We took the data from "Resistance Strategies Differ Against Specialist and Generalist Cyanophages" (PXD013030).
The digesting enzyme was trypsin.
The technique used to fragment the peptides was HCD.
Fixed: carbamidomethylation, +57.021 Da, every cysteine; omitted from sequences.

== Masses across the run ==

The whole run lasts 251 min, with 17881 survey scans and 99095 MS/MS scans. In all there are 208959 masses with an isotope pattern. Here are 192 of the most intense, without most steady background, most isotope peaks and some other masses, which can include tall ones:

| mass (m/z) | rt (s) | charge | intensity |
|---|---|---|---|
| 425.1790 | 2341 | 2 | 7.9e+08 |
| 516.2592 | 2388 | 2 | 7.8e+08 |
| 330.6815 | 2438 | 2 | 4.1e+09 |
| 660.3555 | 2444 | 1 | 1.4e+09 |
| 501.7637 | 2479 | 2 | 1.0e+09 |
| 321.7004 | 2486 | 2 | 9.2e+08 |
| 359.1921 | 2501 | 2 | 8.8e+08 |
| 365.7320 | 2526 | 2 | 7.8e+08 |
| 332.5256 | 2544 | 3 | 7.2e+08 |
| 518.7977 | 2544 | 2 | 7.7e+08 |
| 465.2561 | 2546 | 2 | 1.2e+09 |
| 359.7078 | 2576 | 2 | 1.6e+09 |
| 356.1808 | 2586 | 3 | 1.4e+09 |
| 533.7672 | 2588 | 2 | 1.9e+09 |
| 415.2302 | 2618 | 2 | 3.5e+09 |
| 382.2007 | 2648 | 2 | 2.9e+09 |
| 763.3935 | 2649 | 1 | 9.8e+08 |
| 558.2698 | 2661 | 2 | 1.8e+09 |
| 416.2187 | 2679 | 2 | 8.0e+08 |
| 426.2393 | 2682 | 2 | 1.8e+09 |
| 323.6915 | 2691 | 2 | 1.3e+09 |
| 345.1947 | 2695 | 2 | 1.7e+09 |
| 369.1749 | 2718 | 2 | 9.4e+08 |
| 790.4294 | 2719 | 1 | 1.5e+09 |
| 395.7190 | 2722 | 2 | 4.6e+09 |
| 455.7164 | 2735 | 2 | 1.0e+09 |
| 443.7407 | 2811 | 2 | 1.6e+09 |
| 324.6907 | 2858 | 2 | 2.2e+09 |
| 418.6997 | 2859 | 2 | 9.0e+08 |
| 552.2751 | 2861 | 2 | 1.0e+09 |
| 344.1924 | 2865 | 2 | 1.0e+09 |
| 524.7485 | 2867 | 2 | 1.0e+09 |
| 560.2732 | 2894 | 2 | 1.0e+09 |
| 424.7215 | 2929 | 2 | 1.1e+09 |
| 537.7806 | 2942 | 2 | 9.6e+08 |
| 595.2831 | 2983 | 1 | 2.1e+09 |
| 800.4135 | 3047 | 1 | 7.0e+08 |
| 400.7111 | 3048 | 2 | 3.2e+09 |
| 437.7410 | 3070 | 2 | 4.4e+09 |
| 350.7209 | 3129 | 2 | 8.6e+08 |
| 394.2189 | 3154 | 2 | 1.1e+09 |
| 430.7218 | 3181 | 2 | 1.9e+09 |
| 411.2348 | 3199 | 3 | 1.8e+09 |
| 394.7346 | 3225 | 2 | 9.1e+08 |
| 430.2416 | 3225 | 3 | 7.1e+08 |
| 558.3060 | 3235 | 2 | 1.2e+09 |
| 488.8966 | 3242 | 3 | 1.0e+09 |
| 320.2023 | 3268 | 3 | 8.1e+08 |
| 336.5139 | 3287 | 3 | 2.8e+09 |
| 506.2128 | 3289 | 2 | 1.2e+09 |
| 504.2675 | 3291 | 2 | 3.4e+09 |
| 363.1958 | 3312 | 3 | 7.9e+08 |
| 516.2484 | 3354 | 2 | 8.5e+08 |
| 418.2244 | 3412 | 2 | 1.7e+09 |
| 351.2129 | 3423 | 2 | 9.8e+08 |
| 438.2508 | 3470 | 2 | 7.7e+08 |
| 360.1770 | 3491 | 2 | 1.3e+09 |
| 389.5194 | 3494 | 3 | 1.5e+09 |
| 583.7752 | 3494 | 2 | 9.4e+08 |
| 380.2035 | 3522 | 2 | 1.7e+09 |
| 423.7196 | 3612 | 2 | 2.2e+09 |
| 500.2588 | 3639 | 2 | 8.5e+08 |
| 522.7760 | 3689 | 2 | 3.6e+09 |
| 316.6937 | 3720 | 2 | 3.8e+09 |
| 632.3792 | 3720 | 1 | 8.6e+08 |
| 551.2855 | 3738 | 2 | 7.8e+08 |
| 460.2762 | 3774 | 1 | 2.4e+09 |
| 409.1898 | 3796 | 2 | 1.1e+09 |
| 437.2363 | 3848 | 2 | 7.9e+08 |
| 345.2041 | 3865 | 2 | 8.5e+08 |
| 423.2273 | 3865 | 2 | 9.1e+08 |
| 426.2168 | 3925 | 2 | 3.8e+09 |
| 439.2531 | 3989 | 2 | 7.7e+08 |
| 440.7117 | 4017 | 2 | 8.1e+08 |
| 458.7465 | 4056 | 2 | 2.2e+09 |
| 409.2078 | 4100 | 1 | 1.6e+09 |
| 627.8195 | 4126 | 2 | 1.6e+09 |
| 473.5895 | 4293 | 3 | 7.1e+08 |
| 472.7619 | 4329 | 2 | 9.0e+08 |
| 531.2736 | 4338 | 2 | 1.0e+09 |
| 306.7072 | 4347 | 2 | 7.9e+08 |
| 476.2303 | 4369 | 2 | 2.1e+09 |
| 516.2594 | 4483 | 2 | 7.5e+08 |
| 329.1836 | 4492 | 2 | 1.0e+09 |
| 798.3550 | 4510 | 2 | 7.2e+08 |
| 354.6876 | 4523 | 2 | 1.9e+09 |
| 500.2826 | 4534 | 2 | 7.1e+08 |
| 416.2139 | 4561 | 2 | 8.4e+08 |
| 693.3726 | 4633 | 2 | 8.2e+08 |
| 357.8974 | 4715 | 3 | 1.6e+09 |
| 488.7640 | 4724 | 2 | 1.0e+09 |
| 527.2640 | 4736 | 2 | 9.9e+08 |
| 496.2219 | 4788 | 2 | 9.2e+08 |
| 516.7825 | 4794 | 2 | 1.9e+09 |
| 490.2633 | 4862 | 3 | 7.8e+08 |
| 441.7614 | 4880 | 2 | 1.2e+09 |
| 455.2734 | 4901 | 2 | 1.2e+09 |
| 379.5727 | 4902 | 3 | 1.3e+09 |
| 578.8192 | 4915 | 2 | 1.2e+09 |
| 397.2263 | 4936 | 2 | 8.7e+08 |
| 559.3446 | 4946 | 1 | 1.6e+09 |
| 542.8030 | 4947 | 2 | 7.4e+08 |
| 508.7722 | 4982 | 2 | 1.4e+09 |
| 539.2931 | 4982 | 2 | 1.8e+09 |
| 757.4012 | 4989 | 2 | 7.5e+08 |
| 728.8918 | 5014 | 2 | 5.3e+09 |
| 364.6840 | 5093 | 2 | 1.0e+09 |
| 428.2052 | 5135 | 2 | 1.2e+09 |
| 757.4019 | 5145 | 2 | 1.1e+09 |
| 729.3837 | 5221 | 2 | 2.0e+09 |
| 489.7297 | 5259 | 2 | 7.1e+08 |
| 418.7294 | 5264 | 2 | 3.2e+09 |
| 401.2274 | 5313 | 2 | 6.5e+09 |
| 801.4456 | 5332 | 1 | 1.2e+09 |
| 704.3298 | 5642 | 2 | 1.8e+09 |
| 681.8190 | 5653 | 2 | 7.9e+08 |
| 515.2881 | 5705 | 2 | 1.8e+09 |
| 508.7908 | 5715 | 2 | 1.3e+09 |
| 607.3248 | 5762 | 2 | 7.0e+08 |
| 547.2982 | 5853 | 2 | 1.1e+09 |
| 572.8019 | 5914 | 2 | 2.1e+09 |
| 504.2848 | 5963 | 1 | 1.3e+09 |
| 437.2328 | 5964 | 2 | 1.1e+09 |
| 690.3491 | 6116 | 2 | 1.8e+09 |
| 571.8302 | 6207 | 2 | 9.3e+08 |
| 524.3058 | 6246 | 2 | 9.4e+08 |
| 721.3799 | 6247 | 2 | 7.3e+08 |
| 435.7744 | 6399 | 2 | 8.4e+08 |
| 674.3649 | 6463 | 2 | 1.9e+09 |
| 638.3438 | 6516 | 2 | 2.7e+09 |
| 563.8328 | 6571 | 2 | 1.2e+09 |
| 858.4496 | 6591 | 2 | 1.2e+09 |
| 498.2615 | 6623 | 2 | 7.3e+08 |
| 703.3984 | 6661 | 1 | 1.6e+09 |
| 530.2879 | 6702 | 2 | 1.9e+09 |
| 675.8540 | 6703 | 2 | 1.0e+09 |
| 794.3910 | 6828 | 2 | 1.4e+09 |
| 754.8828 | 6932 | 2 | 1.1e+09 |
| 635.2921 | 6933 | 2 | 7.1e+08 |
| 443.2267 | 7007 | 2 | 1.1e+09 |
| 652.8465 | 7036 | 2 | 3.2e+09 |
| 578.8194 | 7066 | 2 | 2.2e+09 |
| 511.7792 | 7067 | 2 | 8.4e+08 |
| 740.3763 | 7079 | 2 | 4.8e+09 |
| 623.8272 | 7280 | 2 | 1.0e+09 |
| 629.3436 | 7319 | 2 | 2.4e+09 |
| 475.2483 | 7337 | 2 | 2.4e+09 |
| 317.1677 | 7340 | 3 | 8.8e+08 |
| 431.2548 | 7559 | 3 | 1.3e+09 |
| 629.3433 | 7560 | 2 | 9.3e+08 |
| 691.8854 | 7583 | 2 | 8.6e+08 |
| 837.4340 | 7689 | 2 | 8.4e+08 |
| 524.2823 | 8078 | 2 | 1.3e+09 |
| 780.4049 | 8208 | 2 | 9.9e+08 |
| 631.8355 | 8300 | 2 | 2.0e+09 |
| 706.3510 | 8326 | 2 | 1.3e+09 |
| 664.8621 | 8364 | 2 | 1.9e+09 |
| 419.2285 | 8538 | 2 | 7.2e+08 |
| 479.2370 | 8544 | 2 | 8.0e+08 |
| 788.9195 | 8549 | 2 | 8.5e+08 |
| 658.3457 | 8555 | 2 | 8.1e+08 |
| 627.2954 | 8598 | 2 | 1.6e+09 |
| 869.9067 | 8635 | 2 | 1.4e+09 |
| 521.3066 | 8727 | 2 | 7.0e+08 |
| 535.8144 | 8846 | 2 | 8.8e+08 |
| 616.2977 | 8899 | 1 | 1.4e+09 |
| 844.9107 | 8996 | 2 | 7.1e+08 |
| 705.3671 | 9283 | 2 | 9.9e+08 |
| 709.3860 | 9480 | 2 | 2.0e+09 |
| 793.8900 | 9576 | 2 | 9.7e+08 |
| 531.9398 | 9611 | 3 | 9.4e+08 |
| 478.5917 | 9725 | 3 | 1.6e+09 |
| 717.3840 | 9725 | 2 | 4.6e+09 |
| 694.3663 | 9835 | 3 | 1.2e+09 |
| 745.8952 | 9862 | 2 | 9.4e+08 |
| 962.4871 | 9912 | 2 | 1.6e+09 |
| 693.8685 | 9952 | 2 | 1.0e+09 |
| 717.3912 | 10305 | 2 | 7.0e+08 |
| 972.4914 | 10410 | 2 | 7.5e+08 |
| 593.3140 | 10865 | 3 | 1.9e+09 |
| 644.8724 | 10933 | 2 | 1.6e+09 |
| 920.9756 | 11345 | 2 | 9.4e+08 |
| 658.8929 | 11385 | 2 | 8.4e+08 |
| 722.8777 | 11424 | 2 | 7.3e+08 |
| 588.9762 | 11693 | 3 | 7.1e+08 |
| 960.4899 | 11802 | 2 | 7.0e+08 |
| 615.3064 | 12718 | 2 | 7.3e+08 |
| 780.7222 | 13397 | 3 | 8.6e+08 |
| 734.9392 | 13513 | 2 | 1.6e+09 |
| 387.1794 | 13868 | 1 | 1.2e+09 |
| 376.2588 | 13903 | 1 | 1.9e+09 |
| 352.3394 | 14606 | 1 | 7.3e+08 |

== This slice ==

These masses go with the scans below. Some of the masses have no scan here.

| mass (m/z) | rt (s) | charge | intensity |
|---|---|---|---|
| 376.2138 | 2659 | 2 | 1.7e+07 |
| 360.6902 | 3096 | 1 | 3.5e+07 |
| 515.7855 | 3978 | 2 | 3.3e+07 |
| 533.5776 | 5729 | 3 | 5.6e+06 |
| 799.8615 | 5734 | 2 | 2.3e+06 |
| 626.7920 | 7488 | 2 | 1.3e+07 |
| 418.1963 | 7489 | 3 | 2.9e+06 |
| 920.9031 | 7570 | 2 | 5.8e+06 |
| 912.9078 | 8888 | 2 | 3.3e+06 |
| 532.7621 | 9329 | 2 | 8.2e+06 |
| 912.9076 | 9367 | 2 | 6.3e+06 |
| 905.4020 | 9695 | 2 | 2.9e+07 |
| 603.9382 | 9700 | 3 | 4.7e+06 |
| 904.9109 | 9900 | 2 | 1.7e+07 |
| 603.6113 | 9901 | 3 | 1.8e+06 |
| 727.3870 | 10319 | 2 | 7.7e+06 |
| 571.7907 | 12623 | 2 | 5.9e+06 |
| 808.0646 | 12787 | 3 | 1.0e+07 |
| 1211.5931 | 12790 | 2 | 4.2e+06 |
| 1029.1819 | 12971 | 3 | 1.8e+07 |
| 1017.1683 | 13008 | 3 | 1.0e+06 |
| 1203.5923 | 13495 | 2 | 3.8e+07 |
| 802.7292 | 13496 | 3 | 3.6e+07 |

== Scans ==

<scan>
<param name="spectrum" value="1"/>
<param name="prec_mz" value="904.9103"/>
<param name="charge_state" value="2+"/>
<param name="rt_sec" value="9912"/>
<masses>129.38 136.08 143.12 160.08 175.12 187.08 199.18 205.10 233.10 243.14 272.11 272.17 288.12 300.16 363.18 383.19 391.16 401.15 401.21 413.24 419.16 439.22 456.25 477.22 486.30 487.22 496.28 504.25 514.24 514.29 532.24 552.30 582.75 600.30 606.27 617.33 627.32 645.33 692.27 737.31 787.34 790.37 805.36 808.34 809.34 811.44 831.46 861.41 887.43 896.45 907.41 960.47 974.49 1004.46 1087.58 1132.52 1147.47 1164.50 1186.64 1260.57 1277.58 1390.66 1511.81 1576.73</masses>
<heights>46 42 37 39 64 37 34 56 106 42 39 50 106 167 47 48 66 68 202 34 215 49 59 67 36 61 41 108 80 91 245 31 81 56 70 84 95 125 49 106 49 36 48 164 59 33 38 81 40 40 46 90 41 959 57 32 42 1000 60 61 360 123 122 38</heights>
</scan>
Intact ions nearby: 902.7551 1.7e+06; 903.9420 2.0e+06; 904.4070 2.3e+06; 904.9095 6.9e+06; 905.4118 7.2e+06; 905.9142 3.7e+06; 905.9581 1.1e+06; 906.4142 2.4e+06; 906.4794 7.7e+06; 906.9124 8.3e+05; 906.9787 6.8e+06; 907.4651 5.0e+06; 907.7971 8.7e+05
Matched peaks: y3 +GMR 363.18, y4 +N 477.22, y5 +E 606.27, y6 +M 737.31, y7 +A 808.34, y8 +V 907.41, y9 +P 1004.46, y10 +C 1164.50, y10²⁺ 582.75, y11 +I 1277.58, y12 +L 1390.66, y14 +GE 1576.73, b4 419.16, b5 +L 532.24, b6 +I 645.33, b7 +C 805.36, y10-NH3 1147.47, b3-H2O 272.11, b5-H2O 514.24, b6-H2O 627.32, b7-H2O 787.34, a4 391.16, a5 504.25, a6 617.33, int. TGE 288.12, int. GEL 300.16, int. GELI 413.24
Possible identities:
#1 MTGELICPVAMENGMR, 99%

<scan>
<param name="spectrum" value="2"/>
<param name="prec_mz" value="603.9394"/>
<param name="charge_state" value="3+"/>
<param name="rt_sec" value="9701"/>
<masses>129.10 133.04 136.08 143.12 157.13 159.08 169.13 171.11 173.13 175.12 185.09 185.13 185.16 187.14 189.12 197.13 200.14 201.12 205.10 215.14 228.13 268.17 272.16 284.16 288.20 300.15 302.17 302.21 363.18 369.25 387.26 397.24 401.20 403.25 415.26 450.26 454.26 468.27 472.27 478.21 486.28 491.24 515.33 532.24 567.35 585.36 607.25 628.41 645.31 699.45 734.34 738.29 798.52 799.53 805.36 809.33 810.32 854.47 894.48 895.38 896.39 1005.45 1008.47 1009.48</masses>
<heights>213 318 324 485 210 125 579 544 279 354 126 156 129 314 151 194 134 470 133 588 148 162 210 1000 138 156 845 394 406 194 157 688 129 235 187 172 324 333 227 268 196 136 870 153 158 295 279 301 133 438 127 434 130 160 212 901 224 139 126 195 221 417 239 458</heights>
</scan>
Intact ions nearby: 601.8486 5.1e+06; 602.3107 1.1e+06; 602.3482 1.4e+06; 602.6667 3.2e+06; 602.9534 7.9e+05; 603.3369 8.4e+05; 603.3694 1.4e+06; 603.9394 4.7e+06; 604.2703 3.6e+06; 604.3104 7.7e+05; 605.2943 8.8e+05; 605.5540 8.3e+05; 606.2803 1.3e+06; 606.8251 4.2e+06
Relative to scan 1, this peptide measures about 0.99 Da heavier. Recurring here: that scan's b7 and y3. Moved by the same mass: scan 1's y4 to 478.21, y5 to 607.25, y6 to 738.29, y7 to 809.33, y9 to 1005.45.
Matched peaks: y1 +R 175.12, y3 +GM 363.18, y4 +N(deam) 478.21, y5 +E 607.25, y6 +M 738.29, y7 +A 809.33, y9 +PV 1005.45, b7 805.36, a2 205.10, immonium C(cam) 133.04
Possible identities:
#1 MTGELICPVAMEN(deam)GMR, 99%

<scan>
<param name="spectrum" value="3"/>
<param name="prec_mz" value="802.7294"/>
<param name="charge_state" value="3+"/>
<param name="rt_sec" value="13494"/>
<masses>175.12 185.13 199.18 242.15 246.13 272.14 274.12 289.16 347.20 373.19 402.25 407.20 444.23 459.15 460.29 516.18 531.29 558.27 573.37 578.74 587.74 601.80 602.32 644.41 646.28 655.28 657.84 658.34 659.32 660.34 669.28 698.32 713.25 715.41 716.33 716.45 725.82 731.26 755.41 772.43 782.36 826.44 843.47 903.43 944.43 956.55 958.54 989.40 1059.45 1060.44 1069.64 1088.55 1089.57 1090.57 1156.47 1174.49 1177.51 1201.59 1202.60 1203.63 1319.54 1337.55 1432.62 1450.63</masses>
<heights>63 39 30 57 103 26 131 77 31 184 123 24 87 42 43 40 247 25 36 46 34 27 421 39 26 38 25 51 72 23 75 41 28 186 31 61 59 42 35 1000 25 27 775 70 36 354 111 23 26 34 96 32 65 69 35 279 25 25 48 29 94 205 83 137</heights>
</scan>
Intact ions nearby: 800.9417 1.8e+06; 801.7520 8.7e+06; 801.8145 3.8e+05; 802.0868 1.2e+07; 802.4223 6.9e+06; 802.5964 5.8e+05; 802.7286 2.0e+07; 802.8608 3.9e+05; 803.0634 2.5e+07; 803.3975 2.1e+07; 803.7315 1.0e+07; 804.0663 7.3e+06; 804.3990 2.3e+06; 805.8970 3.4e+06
Matched peaks: y1 +R 175.12, y2 +N 289.16, y3 +I 402.25, y4 +E 531.29, y5 +A 602.32, y6 +L 715.41, y7 +G 772.43, y8 +A 843.47, y9 +I 956.55, y10 +L 1069.64, b2 +CL 274.12, b3 +V 373.19, b4 +A 444.23, b6 +GG 558.27, b7 +T 659.32, b8 +G 716.33, b10 +PM 944.43, b11 +D 1059.45, b12 +D 1174.49, b13 +Y 1337.55, b14 +L 1450.63, y2-NH3 272.14, y7-NH3 755.41, y8-NH3 826.44, b8-H2O 698.32, b12-H2O 1156.47, b13-H2O 1319.54, b14-H2O 1432.62, a2 246.13, int. IA 185.13, int. IAG 242.15, int. PMDD 459.15
Possible identities:
#1 CLVAGGTGPMDDYLIAGLAEINR, 99%

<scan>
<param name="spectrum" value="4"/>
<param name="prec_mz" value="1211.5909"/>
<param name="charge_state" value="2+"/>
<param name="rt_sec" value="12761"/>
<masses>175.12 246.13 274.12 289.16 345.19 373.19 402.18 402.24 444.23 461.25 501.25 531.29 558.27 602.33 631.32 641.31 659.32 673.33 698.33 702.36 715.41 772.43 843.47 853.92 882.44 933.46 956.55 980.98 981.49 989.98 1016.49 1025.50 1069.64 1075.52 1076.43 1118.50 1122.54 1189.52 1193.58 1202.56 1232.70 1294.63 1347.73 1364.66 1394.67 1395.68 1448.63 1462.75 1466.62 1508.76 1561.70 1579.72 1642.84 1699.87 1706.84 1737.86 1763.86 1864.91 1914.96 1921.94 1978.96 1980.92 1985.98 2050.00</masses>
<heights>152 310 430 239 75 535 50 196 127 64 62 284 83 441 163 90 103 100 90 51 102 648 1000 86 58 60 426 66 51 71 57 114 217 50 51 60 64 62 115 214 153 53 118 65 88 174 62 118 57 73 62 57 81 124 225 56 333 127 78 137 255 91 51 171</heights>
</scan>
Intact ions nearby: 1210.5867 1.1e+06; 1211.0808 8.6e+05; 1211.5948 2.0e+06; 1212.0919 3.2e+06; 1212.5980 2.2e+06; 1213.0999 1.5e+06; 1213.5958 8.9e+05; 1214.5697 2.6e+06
Compared with scan 3, the neutral mass is about 16.00 Da heavier. Shared peaks include that scan's y3, y4, y5, y6, y7, y8, y9 and y10. Shifted by that mass: that scan's b14 to 1466.62.
Matched peaks: y1 +R 175.12, y2 +N 289.16, y3 +I 402.24, y4 +E 531.29, y5 +A 602.33, y6 +L 715.41, y7 +G 772.43, y8 +A 843.47, y9 +I 956.55, y10 +L 1069.64, y11 +Y 1232.70, y12 +D 1347.73, y13 +D 1462.75, y15 +PM(ox) 1706.84, y15²⁺ 853.92, y16 +G 1763.86, y16²⁺ 882.44, y17 +T 1864.91, y18 +G 1921.94, y19 +G 1978.96, y19²⁺ 989.98, y20 +A 2050.00, y20²⁺ 1025.50, b2 +CL 274.12, b3 +V 373.19, b4 +A 444.23, b5 +G 501.25, b6 +G 558.27, b7 +T 659.32, b14 1466.62, b15 +I 1579.72, y15-CH4SO 1642.84, y16-CH4SO 1699.87, y19-CH4SO 1914.96, y19-H2O²⁺ 980.98, y20-H2O²⁺ 1016.49, b7-H2O 641.31, b8-H2O 698.33, b14-H2O 1448.63, b15-H2O 1561.70, a2 246.13, a3 345.19, a7 631.32
Possible identities:
#1 CLVAGGTGPM(ox)DDYLIAGLAEINR, 95%
#2 CLVAGGTGP(ox)MDDYLIAGLAEINR, 5%
Same sequence; the site is what is uncertain.

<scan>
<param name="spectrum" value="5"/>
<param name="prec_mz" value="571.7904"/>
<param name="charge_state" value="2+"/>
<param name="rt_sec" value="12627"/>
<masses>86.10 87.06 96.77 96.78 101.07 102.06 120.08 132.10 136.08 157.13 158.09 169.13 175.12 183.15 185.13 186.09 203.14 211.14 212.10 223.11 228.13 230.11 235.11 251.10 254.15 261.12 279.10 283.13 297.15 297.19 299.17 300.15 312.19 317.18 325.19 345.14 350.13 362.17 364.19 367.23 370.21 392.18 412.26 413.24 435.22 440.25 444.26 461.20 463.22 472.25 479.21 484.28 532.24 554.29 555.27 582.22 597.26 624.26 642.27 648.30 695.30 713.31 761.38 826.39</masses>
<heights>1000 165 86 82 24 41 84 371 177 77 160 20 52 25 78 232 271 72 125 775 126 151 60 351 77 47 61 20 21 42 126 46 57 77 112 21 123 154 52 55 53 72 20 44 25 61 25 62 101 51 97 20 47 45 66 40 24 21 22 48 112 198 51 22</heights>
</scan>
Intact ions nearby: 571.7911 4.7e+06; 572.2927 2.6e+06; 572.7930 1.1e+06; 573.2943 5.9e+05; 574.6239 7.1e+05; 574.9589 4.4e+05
Matched peaks: y1 +L 132.10, y2 +A 203.14, y3 +N 317.18, b2 +SY 251.10, b3 +L 364.19, b4 +D 479.21, b5 +Y 642.27, b6 +A 713.31, b7 +I 826.39, y2-H2O 185.13, y3-H2O 299.17, y3-NH3 300.15, y4-H2O 412.26, y4-NH3 413.24, y5-NH3 484.28, y7-H2O 761.38, b4-H2O 461.20, b5-H2O 624.26, b6-H2O 695.30, a2 223.11, int. NA-CO 158.09, int. NA 186.09, int. IN 228.13, int. YA 235.11, int. DY 279.10, int. DYA 350.13, int. AINA 370.21, int. YLD 392.18, int. LDYA 463.22, immonium L/I 86.10, immonium N 87.06, immonium Y 136.08
Possible identities:
#1 SYLDYAINAL, 50%
#2 SYIDYAINAL, 50%
The sequence fits with Ile and with Leu.

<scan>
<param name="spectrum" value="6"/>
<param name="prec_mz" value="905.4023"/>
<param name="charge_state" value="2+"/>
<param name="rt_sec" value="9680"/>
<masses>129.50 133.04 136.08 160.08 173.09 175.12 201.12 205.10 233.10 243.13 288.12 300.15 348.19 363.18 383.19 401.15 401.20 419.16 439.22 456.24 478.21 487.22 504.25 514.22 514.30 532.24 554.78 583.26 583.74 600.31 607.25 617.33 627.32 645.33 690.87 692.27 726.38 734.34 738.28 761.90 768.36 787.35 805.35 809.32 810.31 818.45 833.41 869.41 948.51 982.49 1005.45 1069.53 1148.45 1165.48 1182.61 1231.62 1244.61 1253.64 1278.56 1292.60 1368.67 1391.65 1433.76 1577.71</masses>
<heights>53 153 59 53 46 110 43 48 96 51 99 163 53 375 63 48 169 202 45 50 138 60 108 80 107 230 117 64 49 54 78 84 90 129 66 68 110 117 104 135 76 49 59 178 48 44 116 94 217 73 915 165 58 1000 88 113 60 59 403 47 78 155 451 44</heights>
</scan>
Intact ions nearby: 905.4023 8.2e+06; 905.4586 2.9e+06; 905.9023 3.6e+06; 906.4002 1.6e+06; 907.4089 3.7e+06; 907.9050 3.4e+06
Same neutral mass as scan 2, in a different charge state and at about the same time. Recurring here: that scan's b7, y1, y3, y4, y5, y6, y7 and y9.
Matched peaks: y1 +R 175.12, y3 +GM 363.18, y4 +N(deam) 478.21, y5 +E 607.25, y6 +M 738.28, y7 +A 809.32, y9 +PV 1005.45, y10 +C 1165.48, y11 +I 1278.56, y12 +L 1391.65, y14 +GE 1577.71, b2 +MT 233.10, b4 +GE 419.16, b5 +L 532.24, b6 +I 645.33, b7 +C 805.35, y10-NH3 1148.45, b4-H2O 401.15, b6-H2O 627.32, b7-H2O 787.35, a2 205.10, a5 504.25, a6 617.33, int. EL 243.13, int. TGE 288.12, int. GEL 300.15, int. TGEL 401.20, immonium C(cam) 133.04
Possible identities:
#1 MTGELICPVAMEN(deam)GMR, 99%

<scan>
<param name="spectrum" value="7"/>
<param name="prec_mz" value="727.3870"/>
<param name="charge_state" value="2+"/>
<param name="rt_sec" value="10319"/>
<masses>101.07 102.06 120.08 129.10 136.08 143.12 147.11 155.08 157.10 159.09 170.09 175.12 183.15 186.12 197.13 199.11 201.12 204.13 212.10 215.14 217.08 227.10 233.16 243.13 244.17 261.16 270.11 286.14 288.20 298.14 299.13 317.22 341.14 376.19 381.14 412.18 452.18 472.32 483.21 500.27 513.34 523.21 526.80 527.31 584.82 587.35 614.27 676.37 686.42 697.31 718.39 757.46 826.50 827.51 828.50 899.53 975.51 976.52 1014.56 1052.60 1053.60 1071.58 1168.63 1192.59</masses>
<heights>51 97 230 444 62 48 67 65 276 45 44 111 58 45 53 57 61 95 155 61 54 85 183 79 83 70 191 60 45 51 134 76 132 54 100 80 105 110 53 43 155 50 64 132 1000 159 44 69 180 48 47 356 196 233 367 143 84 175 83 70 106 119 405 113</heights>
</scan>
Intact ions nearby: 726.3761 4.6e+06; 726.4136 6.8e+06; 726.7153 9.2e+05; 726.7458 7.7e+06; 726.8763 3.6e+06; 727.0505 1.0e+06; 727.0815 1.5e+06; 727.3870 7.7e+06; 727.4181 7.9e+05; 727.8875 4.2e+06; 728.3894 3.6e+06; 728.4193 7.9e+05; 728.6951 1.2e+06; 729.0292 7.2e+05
Matched peaks: y1 +R 175.12, y2 +L 288.20, y4 +AL 472.32, y5 +D 587.35, y6 +V 686.42, y7 +A 757.46, y8 +A 828.50, y9 +A 899.53, y10 +D 1014.56, y11 +G 1071.58, y12 +P 1168.63, y12²⁺ 584.82, b2 +GV 157.10, b3 +E 286.14, b8 697.31, a2 129.10, int. PG 155.08, int. EP-CO 199.11, int. EP 227.10, int. PGD 270.11, int. PGDA 341.14, int. PGDAA 412.18, immonium E 102.06
Possible identities:
#1 GVEPGDAAAVDALLR, 99%

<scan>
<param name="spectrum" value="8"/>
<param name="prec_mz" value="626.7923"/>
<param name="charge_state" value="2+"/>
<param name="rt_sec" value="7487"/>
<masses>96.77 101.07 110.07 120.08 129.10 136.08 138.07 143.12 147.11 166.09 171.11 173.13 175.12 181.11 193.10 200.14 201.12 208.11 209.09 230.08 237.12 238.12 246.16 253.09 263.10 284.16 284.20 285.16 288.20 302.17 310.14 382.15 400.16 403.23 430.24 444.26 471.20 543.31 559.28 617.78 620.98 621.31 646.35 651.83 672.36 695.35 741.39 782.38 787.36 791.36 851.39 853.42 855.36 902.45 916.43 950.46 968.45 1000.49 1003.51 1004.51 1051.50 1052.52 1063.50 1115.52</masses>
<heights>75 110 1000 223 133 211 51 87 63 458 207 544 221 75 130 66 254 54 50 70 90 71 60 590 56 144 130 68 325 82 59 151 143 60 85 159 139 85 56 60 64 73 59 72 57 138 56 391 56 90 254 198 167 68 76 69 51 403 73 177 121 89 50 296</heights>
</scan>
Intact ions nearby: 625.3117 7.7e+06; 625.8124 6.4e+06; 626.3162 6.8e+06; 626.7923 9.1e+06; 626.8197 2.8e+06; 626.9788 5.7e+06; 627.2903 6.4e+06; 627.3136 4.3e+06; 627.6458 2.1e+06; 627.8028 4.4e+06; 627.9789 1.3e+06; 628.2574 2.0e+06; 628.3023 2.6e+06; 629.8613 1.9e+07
Matched peaks: y1 +R 175.12, y6 782.38, y7 +A 853.42, y8 +F 1000.49, y9 +D 1115.52, b2 +HD 253.09, b3 +F 400.16, b4 +A 471.20, b3-H2O 382.15, precursor-H2O²⁺ 617.78, int. DF 263.10, immonium H 110.07, immonium F 120.08, immonium Y 136.08
Possible identities:
#1 HDFAPYFAER, 99%

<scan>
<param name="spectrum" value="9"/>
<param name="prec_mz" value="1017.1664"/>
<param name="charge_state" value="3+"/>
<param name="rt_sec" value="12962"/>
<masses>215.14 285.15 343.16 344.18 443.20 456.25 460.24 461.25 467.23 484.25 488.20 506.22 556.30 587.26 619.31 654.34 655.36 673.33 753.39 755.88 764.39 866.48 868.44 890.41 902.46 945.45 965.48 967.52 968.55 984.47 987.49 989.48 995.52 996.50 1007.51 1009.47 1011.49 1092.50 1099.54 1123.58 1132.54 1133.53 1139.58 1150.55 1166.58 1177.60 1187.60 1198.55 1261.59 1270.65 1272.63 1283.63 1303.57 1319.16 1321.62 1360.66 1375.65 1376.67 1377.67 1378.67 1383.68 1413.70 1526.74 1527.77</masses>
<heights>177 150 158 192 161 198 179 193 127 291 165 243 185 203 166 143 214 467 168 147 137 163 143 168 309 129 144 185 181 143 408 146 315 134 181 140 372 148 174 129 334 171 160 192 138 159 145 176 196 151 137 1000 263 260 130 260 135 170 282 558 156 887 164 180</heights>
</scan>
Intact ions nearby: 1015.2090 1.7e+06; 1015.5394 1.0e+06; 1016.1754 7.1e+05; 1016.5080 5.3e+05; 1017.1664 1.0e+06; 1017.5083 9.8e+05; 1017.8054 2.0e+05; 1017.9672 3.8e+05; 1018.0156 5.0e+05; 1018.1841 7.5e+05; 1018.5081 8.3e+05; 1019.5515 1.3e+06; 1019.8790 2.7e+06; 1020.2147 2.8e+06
Matched peaks: y6 753.39, y7 +I 866.48, y8 +E 995.52, y10 +FK 1270.65, y12 +QE 1527.77, y12²⁺ 764.39, y20²⁺ 1166.58, y22²⁺ +PD(na) 1283.63, y23²⁺ +A 1319.16, b3 +VGQ 285.15, b5 +QA 484.25, b20²⁺ 1092.50, y12-NH3²⁺ 755.88, b5-NH3 467.23, precursor-NH3³⁺ 1011.49, int. VDQ 343.16
Possible identities:
#1 VGQQAPDFTATAVVDQEFKEISLSQYR and a sodium ion in place of a proton (+21.982 Da), position not fixed by the fragments, 40%
#2 anything else, 60%

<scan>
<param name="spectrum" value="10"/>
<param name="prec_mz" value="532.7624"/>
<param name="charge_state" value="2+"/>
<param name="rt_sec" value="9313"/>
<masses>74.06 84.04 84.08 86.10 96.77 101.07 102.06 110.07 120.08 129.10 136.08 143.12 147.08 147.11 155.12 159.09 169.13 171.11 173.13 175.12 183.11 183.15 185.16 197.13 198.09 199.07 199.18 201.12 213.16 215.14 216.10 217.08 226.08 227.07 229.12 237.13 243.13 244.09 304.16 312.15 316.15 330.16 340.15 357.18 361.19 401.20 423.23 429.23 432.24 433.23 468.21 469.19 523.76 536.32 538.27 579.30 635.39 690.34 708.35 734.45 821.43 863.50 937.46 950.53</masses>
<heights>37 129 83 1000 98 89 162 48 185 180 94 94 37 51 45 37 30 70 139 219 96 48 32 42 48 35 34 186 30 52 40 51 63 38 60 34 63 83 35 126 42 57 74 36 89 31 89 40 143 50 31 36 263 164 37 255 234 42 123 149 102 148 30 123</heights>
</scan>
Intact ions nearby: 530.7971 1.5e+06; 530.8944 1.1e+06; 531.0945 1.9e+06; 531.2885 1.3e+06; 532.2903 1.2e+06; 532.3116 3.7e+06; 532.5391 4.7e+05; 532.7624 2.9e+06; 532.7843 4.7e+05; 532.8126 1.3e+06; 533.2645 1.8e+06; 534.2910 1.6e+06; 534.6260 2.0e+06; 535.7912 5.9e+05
Matched peaks: y1 +R 175.12, y2 +W 361.19, y3 +A 432.24, y4 +F 579.30, y5 +E 708.35, y6 +L 821.43, b2 +QD 244.09, b3 +L 357.18, y5-H2O 690.34, b2-H2O 226.08, b2-NH3 227.07, b3-NH3 340.15, b4-H2O 468.21, b4-NH3 469.19, a1 101.07, a2 216.10, precursor-H2O²⁺ 523.76, int. DL-CO 201.12, int. LE-CO 215.14, int. DL 229.12, int. LE 243.13, immonium E-H2O 84.04, immonium L/I 86.10, immonium E 102.06, immonium F 120.08, immonium W 159.09
Possible identities:
#1 QDLEFAWR, 99%

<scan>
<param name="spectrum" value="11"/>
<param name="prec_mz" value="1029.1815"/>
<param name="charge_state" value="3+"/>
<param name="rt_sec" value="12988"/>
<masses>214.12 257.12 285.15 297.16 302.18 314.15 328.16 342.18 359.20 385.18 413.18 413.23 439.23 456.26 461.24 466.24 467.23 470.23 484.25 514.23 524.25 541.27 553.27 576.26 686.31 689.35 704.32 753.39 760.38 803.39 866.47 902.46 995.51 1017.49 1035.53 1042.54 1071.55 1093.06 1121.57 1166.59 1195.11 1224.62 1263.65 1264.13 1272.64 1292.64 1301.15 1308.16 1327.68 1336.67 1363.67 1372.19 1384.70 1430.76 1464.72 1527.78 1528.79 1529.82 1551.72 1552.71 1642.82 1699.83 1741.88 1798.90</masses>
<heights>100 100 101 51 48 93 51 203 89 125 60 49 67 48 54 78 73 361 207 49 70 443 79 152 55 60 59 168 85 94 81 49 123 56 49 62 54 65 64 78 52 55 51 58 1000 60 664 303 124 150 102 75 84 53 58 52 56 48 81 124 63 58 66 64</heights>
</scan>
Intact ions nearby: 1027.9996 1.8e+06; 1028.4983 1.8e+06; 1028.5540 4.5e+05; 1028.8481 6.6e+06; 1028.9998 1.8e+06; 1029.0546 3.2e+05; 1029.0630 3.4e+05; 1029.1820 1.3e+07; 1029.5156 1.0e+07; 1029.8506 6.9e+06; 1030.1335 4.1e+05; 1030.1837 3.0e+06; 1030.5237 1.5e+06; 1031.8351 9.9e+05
Matched peaks: none
Possible identities: no reliable match

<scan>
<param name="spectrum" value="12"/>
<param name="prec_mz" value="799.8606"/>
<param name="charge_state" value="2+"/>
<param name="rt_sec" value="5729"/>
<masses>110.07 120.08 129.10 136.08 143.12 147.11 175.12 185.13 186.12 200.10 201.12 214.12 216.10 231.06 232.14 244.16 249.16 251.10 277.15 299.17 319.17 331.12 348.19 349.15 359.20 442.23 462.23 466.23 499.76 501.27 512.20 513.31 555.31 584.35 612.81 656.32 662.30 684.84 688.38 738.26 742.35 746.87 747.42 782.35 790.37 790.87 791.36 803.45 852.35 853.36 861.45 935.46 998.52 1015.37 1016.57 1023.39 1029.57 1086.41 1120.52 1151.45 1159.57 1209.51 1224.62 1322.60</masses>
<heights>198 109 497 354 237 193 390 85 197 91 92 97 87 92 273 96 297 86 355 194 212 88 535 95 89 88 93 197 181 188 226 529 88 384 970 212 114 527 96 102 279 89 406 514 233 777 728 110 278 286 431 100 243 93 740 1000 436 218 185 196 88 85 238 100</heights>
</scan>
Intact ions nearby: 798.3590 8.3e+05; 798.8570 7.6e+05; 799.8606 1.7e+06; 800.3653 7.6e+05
Matched peaks: y1 +R 175.12, y2 +G 232.14, y5 +PAI 513.31, y6 +A 584.35, y7 +Y 747.42, y8 +N 861.45, y9 +H 998.52, y9²⁺ 499.76, y11 +PE 1224.62, y11²⁺ 612.81, y12²⁺ +S 656.32, y13²⁺ +G 684.84, y14²⁺ +D 742.35, b2 +DD 231.06, b7 738.26, b9 +NY 1015.37, b10 +A 1086.41, precursor-NH3²⁺ 791.36, int. AI 185.13, int. NYA 349.15, immonium H 110.07, immonium Y 136.08
Possible identities:
#1 DDGSPEHNYAPAIGR, 99%

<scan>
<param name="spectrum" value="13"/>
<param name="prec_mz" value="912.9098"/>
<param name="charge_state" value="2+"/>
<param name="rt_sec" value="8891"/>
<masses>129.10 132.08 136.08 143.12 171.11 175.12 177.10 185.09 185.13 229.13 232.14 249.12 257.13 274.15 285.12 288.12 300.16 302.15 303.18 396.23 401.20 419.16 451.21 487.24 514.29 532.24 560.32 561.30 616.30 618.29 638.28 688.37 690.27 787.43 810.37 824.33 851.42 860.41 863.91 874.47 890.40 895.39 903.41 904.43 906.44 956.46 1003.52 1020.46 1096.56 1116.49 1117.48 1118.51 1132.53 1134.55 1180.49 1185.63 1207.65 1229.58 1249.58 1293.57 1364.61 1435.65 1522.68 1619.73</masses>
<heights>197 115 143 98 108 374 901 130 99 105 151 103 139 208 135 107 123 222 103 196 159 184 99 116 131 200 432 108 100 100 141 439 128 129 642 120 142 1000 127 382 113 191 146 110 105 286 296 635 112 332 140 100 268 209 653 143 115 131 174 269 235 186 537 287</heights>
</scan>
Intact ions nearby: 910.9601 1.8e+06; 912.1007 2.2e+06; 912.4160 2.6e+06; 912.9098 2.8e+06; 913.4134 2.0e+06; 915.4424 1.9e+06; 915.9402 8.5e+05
Relative to scan 1, the neutral mass is about 16.00 Da heavier. Recurring here: that scan's b4 and b5. Shifted by that mass: that scan's y7 to 824.33, y9 to 1020.46, y10 to 1180.49, y11 to 1293.57.
Matched peaks: y1 +R 175.12, y7 824.33, y9 +PV 1020.46, y10 +C 1180.49, y11 +I 1293.57, b4 419.16, b5 +L 532.24, y9-CH4SO 956.46, y10-CH4SO 1116.49, y11-H2O²⁺ 638.28
Possible identities:
#1 MTGELICPVAM(ox)ENGMR, 75%
#2 MTGELICPVAMENGM(ox)R, 15%
Same sequence; the site is what is uncertain.

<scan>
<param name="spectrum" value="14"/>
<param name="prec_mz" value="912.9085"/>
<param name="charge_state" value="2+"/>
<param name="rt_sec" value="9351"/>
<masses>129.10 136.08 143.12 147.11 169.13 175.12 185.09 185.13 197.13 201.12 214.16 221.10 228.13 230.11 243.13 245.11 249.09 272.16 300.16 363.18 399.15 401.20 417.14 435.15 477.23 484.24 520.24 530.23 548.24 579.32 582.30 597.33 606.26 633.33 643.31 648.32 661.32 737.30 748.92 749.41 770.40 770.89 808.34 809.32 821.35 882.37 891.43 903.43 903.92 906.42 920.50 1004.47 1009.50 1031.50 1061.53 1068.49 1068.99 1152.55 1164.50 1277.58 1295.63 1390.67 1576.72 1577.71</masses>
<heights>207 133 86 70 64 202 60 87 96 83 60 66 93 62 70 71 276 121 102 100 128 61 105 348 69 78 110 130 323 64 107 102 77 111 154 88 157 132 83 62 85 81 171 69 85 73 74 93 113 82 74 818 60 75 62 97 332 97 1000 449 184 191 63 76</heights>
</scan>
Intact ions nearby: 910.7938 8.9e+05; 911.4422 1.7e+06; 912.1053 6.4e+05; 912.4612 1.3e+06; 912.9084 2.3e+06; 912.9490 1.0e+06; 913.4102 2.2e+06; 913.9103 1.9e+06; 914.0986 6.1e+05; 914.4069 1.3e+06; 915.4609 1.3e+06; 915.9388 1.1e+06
Relative to scan 1, this peptide measures about 16.00 Da heavier. Recurring here: that scan's y5, y6, y7, y9, y10, y11, y12 and y14. Shifted by that mass: that scan's b4 to 435.15, b5 to 548.24, b6 to 661.32, b7 to 821.35.
Matched peaks: y1 +R 175.12, y3 +GM 363.18, y4 +N 477.23, y5 +E 606.26, y6 +M 737.30, y7 +A 808.34, y9 +PV 1004.47, y10 +C 1164.50, y11 +I 1277.58, y12 +L 1390.67, y14 +GE 1576.72, b2 +M(ox)T 249.09, b4 +GE 435.15, b5 +L 548.24, b6 +I 661.32, b7 +C 821.35, b2-CH4SO 185.09, b4-H2O 417.14, b5-CH4SO 484.24, b5-H2O 530.23, b6-H2O 643.31, a2 221.10, a5 520.24, a6 633.33, int. PV-CO 169.13, int. PV 197.13, int. EL 243.13, int. GEL 300.16, int. TGEL 401.20, y14 13C 1577.71
Possible identities:
#1 M(ox)TGELICPVAMENGMR, 99%

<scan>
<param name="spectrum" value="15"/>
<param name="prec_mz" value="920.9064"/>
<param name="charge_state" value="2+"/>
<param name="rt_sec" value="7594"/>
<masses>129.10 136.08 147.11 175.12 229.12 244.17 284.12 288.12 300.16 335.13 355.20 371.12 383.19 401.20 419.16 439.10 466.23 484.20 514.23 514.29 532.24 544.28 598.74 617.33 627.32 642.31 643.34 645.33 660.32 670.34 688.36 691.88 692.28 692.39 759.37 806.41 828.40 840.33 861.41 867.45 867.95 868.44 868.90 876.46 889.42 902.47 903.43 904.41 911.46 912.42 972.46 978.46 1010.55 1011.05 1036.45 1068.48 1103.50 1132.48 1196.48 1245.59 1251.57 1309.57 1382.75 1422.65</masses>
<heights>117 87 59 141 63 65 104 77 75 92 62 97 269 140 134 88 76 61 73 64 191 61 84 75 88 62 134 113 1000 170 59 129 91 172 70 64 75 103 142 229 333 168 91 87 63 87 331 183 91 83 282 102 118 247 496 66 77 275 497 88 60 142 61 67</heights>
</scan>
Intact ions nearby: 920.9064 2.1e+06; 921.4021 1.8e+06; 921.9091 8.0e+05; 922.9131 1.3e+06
Against scan 1, the neutral mass is about 31.99 Da heavier. Shared peaks include scan 1's b4, b5 and b6. Moved by the same mass, divided by the ion's charge: that scan's y7 to 840.33, y9 to 1036.45, y10 to 1196.48, y10²⁺ to 598.74, y11 to 1309.57.
Matched peaks: y1 +R 175.12, y7 840.33, y9 +PV 1036.45, y10 +C 1196.48, y10²⁺ 598.74, y11 +I 1309.57, y12 +L 1422.65, b4 419.16, b5 +L 532.24, b6 +I 645.33, y9-CH4SO 972.46, y10-CH4SO 1132.48, b5-H2O 514.23, b6-H2O 627.32, a6 617.33, int. TGE 288.12, int. GEL 300.16, int. TGEL 401.20
Possible identities:
#1 MTGELICPVAM(ox)ENGM(ox)R, 90%

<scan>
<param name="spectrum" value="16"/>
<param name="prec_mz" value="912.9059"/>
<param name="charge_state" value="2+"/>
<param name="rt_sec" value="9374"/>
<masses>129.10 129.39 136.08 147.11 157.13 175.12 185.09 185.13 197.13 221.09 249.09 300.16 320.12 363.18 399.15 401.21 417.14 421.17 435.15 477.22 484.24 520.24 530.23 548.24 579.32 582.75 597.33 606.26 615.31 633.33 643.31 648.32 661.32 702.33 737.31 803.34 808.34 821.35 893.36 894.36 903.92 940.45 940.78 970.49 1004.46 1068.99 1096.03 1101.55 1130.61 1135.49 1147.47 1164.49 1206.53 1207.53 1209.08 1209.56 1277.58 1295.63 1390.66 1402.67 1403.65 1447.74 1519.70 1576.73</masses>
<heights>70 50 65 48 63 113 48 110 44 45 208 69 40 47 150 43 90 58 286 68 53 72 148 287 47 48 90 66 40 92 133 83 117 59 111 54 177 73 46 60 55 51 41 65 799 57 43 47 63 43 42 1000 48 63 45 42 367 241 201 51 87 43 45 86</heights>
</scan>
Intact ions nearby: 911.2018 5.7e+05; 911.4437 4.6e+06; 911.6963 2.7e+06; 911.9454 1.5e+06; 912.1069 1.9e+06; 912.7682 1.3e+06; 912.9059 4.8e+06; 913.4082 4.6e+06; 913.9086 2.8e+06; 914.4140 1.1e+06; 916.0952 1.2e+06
Same precursor as scan 14 and at about the same time. Shared peaks include scan 14's y5, y6, y7, y9, y10, y11, y12 and y14.
Matched peaks: y1 +R 175.12, y3 +GM 363.18, y4 +N 477.22, y5 +E 606.26, y6 +M 737.31, y7 +A 808.34, y9 +PV 1004.46, y10 +C 1164.49, y10²⁺ 582.75, y11 +I 1277.58, y12 +L 1390.66, y13 +E 1519.70, y14 +G 1576.73, b2 +M(ox)T 249.09, b4 +GE 435.15, b5 +L 548.24, b6 +I 661.32, b7 +C 821.35, y10-NH3 1147.47, b2-CH4SO 185.09, b4-H2O 417.14, b5-CH4SO 484.24, b5-H2O 530.23, b6-CH4SO 597.33, b6-H2O 643.31, b7-H2O 803.34, a2 221.09, a6 633.33, int. PV 197.13, int. GEL 300.16
Possible identities:
#1 M(ox)TGELICPVAMENGMR, 99%

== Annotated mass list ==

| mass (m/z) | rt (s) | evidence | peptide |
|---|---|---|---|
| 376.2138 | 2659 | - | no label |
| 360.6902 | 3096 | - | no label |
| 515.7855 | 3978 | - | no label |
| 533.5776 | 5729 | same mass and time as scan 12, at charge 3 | DDGSPEHNYAPAIGR |
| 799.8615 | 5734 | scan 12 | DDGSPEHNYAPAIGR |
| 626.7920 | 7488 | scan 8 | HDFAPYFAER |
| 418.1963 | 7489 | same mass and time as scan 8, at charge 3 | HDFAPYFAER |
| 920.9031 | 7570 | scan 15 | MTGELICPVAM(ox)ENGM(ox)R |
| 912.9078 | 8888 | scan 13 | MTGELICPVAM(ox)ENGMR (site uncertain) |
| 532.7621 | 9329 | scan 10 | QDLEFAWR |
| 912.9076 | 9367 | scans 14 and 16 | M(ox)TGELICPVAMENGMR |
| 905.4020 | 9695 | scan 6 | MTGELICPVAMEN(deam)GMR |
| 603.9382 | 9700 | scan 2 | MTGELICPVAMEN(deam)GMR |
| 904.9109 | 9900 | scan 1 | MTGELICPVAMENGMR |
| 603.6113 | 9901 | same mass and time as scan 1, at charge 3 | MTGELICPVAMENGMR |
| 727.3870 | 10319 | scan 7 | GVEPGDAAAVDALLR |
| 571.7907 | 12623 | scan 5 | SYLDYAINAL (I or L uncertain) |
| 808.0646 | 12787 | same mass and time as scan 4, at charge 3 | CLVAGGTGPM(ox)DDYLIAGLAEINR (site uncertain) |
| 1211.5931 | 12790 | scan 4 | CLVAGGTGPM(ox)DDYLIAGLAEINR (site uncertain) |
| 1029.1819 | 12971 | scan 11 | no label |
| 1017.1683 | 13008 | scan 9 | VGQQAPDFTATAVVDQEFKEISLSQYR plus a sodium ion in place of a proton (+21.982 Da), site not determined (only a guess) |
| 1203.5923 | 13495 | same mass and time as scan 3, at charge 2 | CLVAGGTGPMDDYLIAGLAEINR |
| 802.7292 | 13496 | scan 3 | CLVAGGTGPMDDYLIAGLAEINR |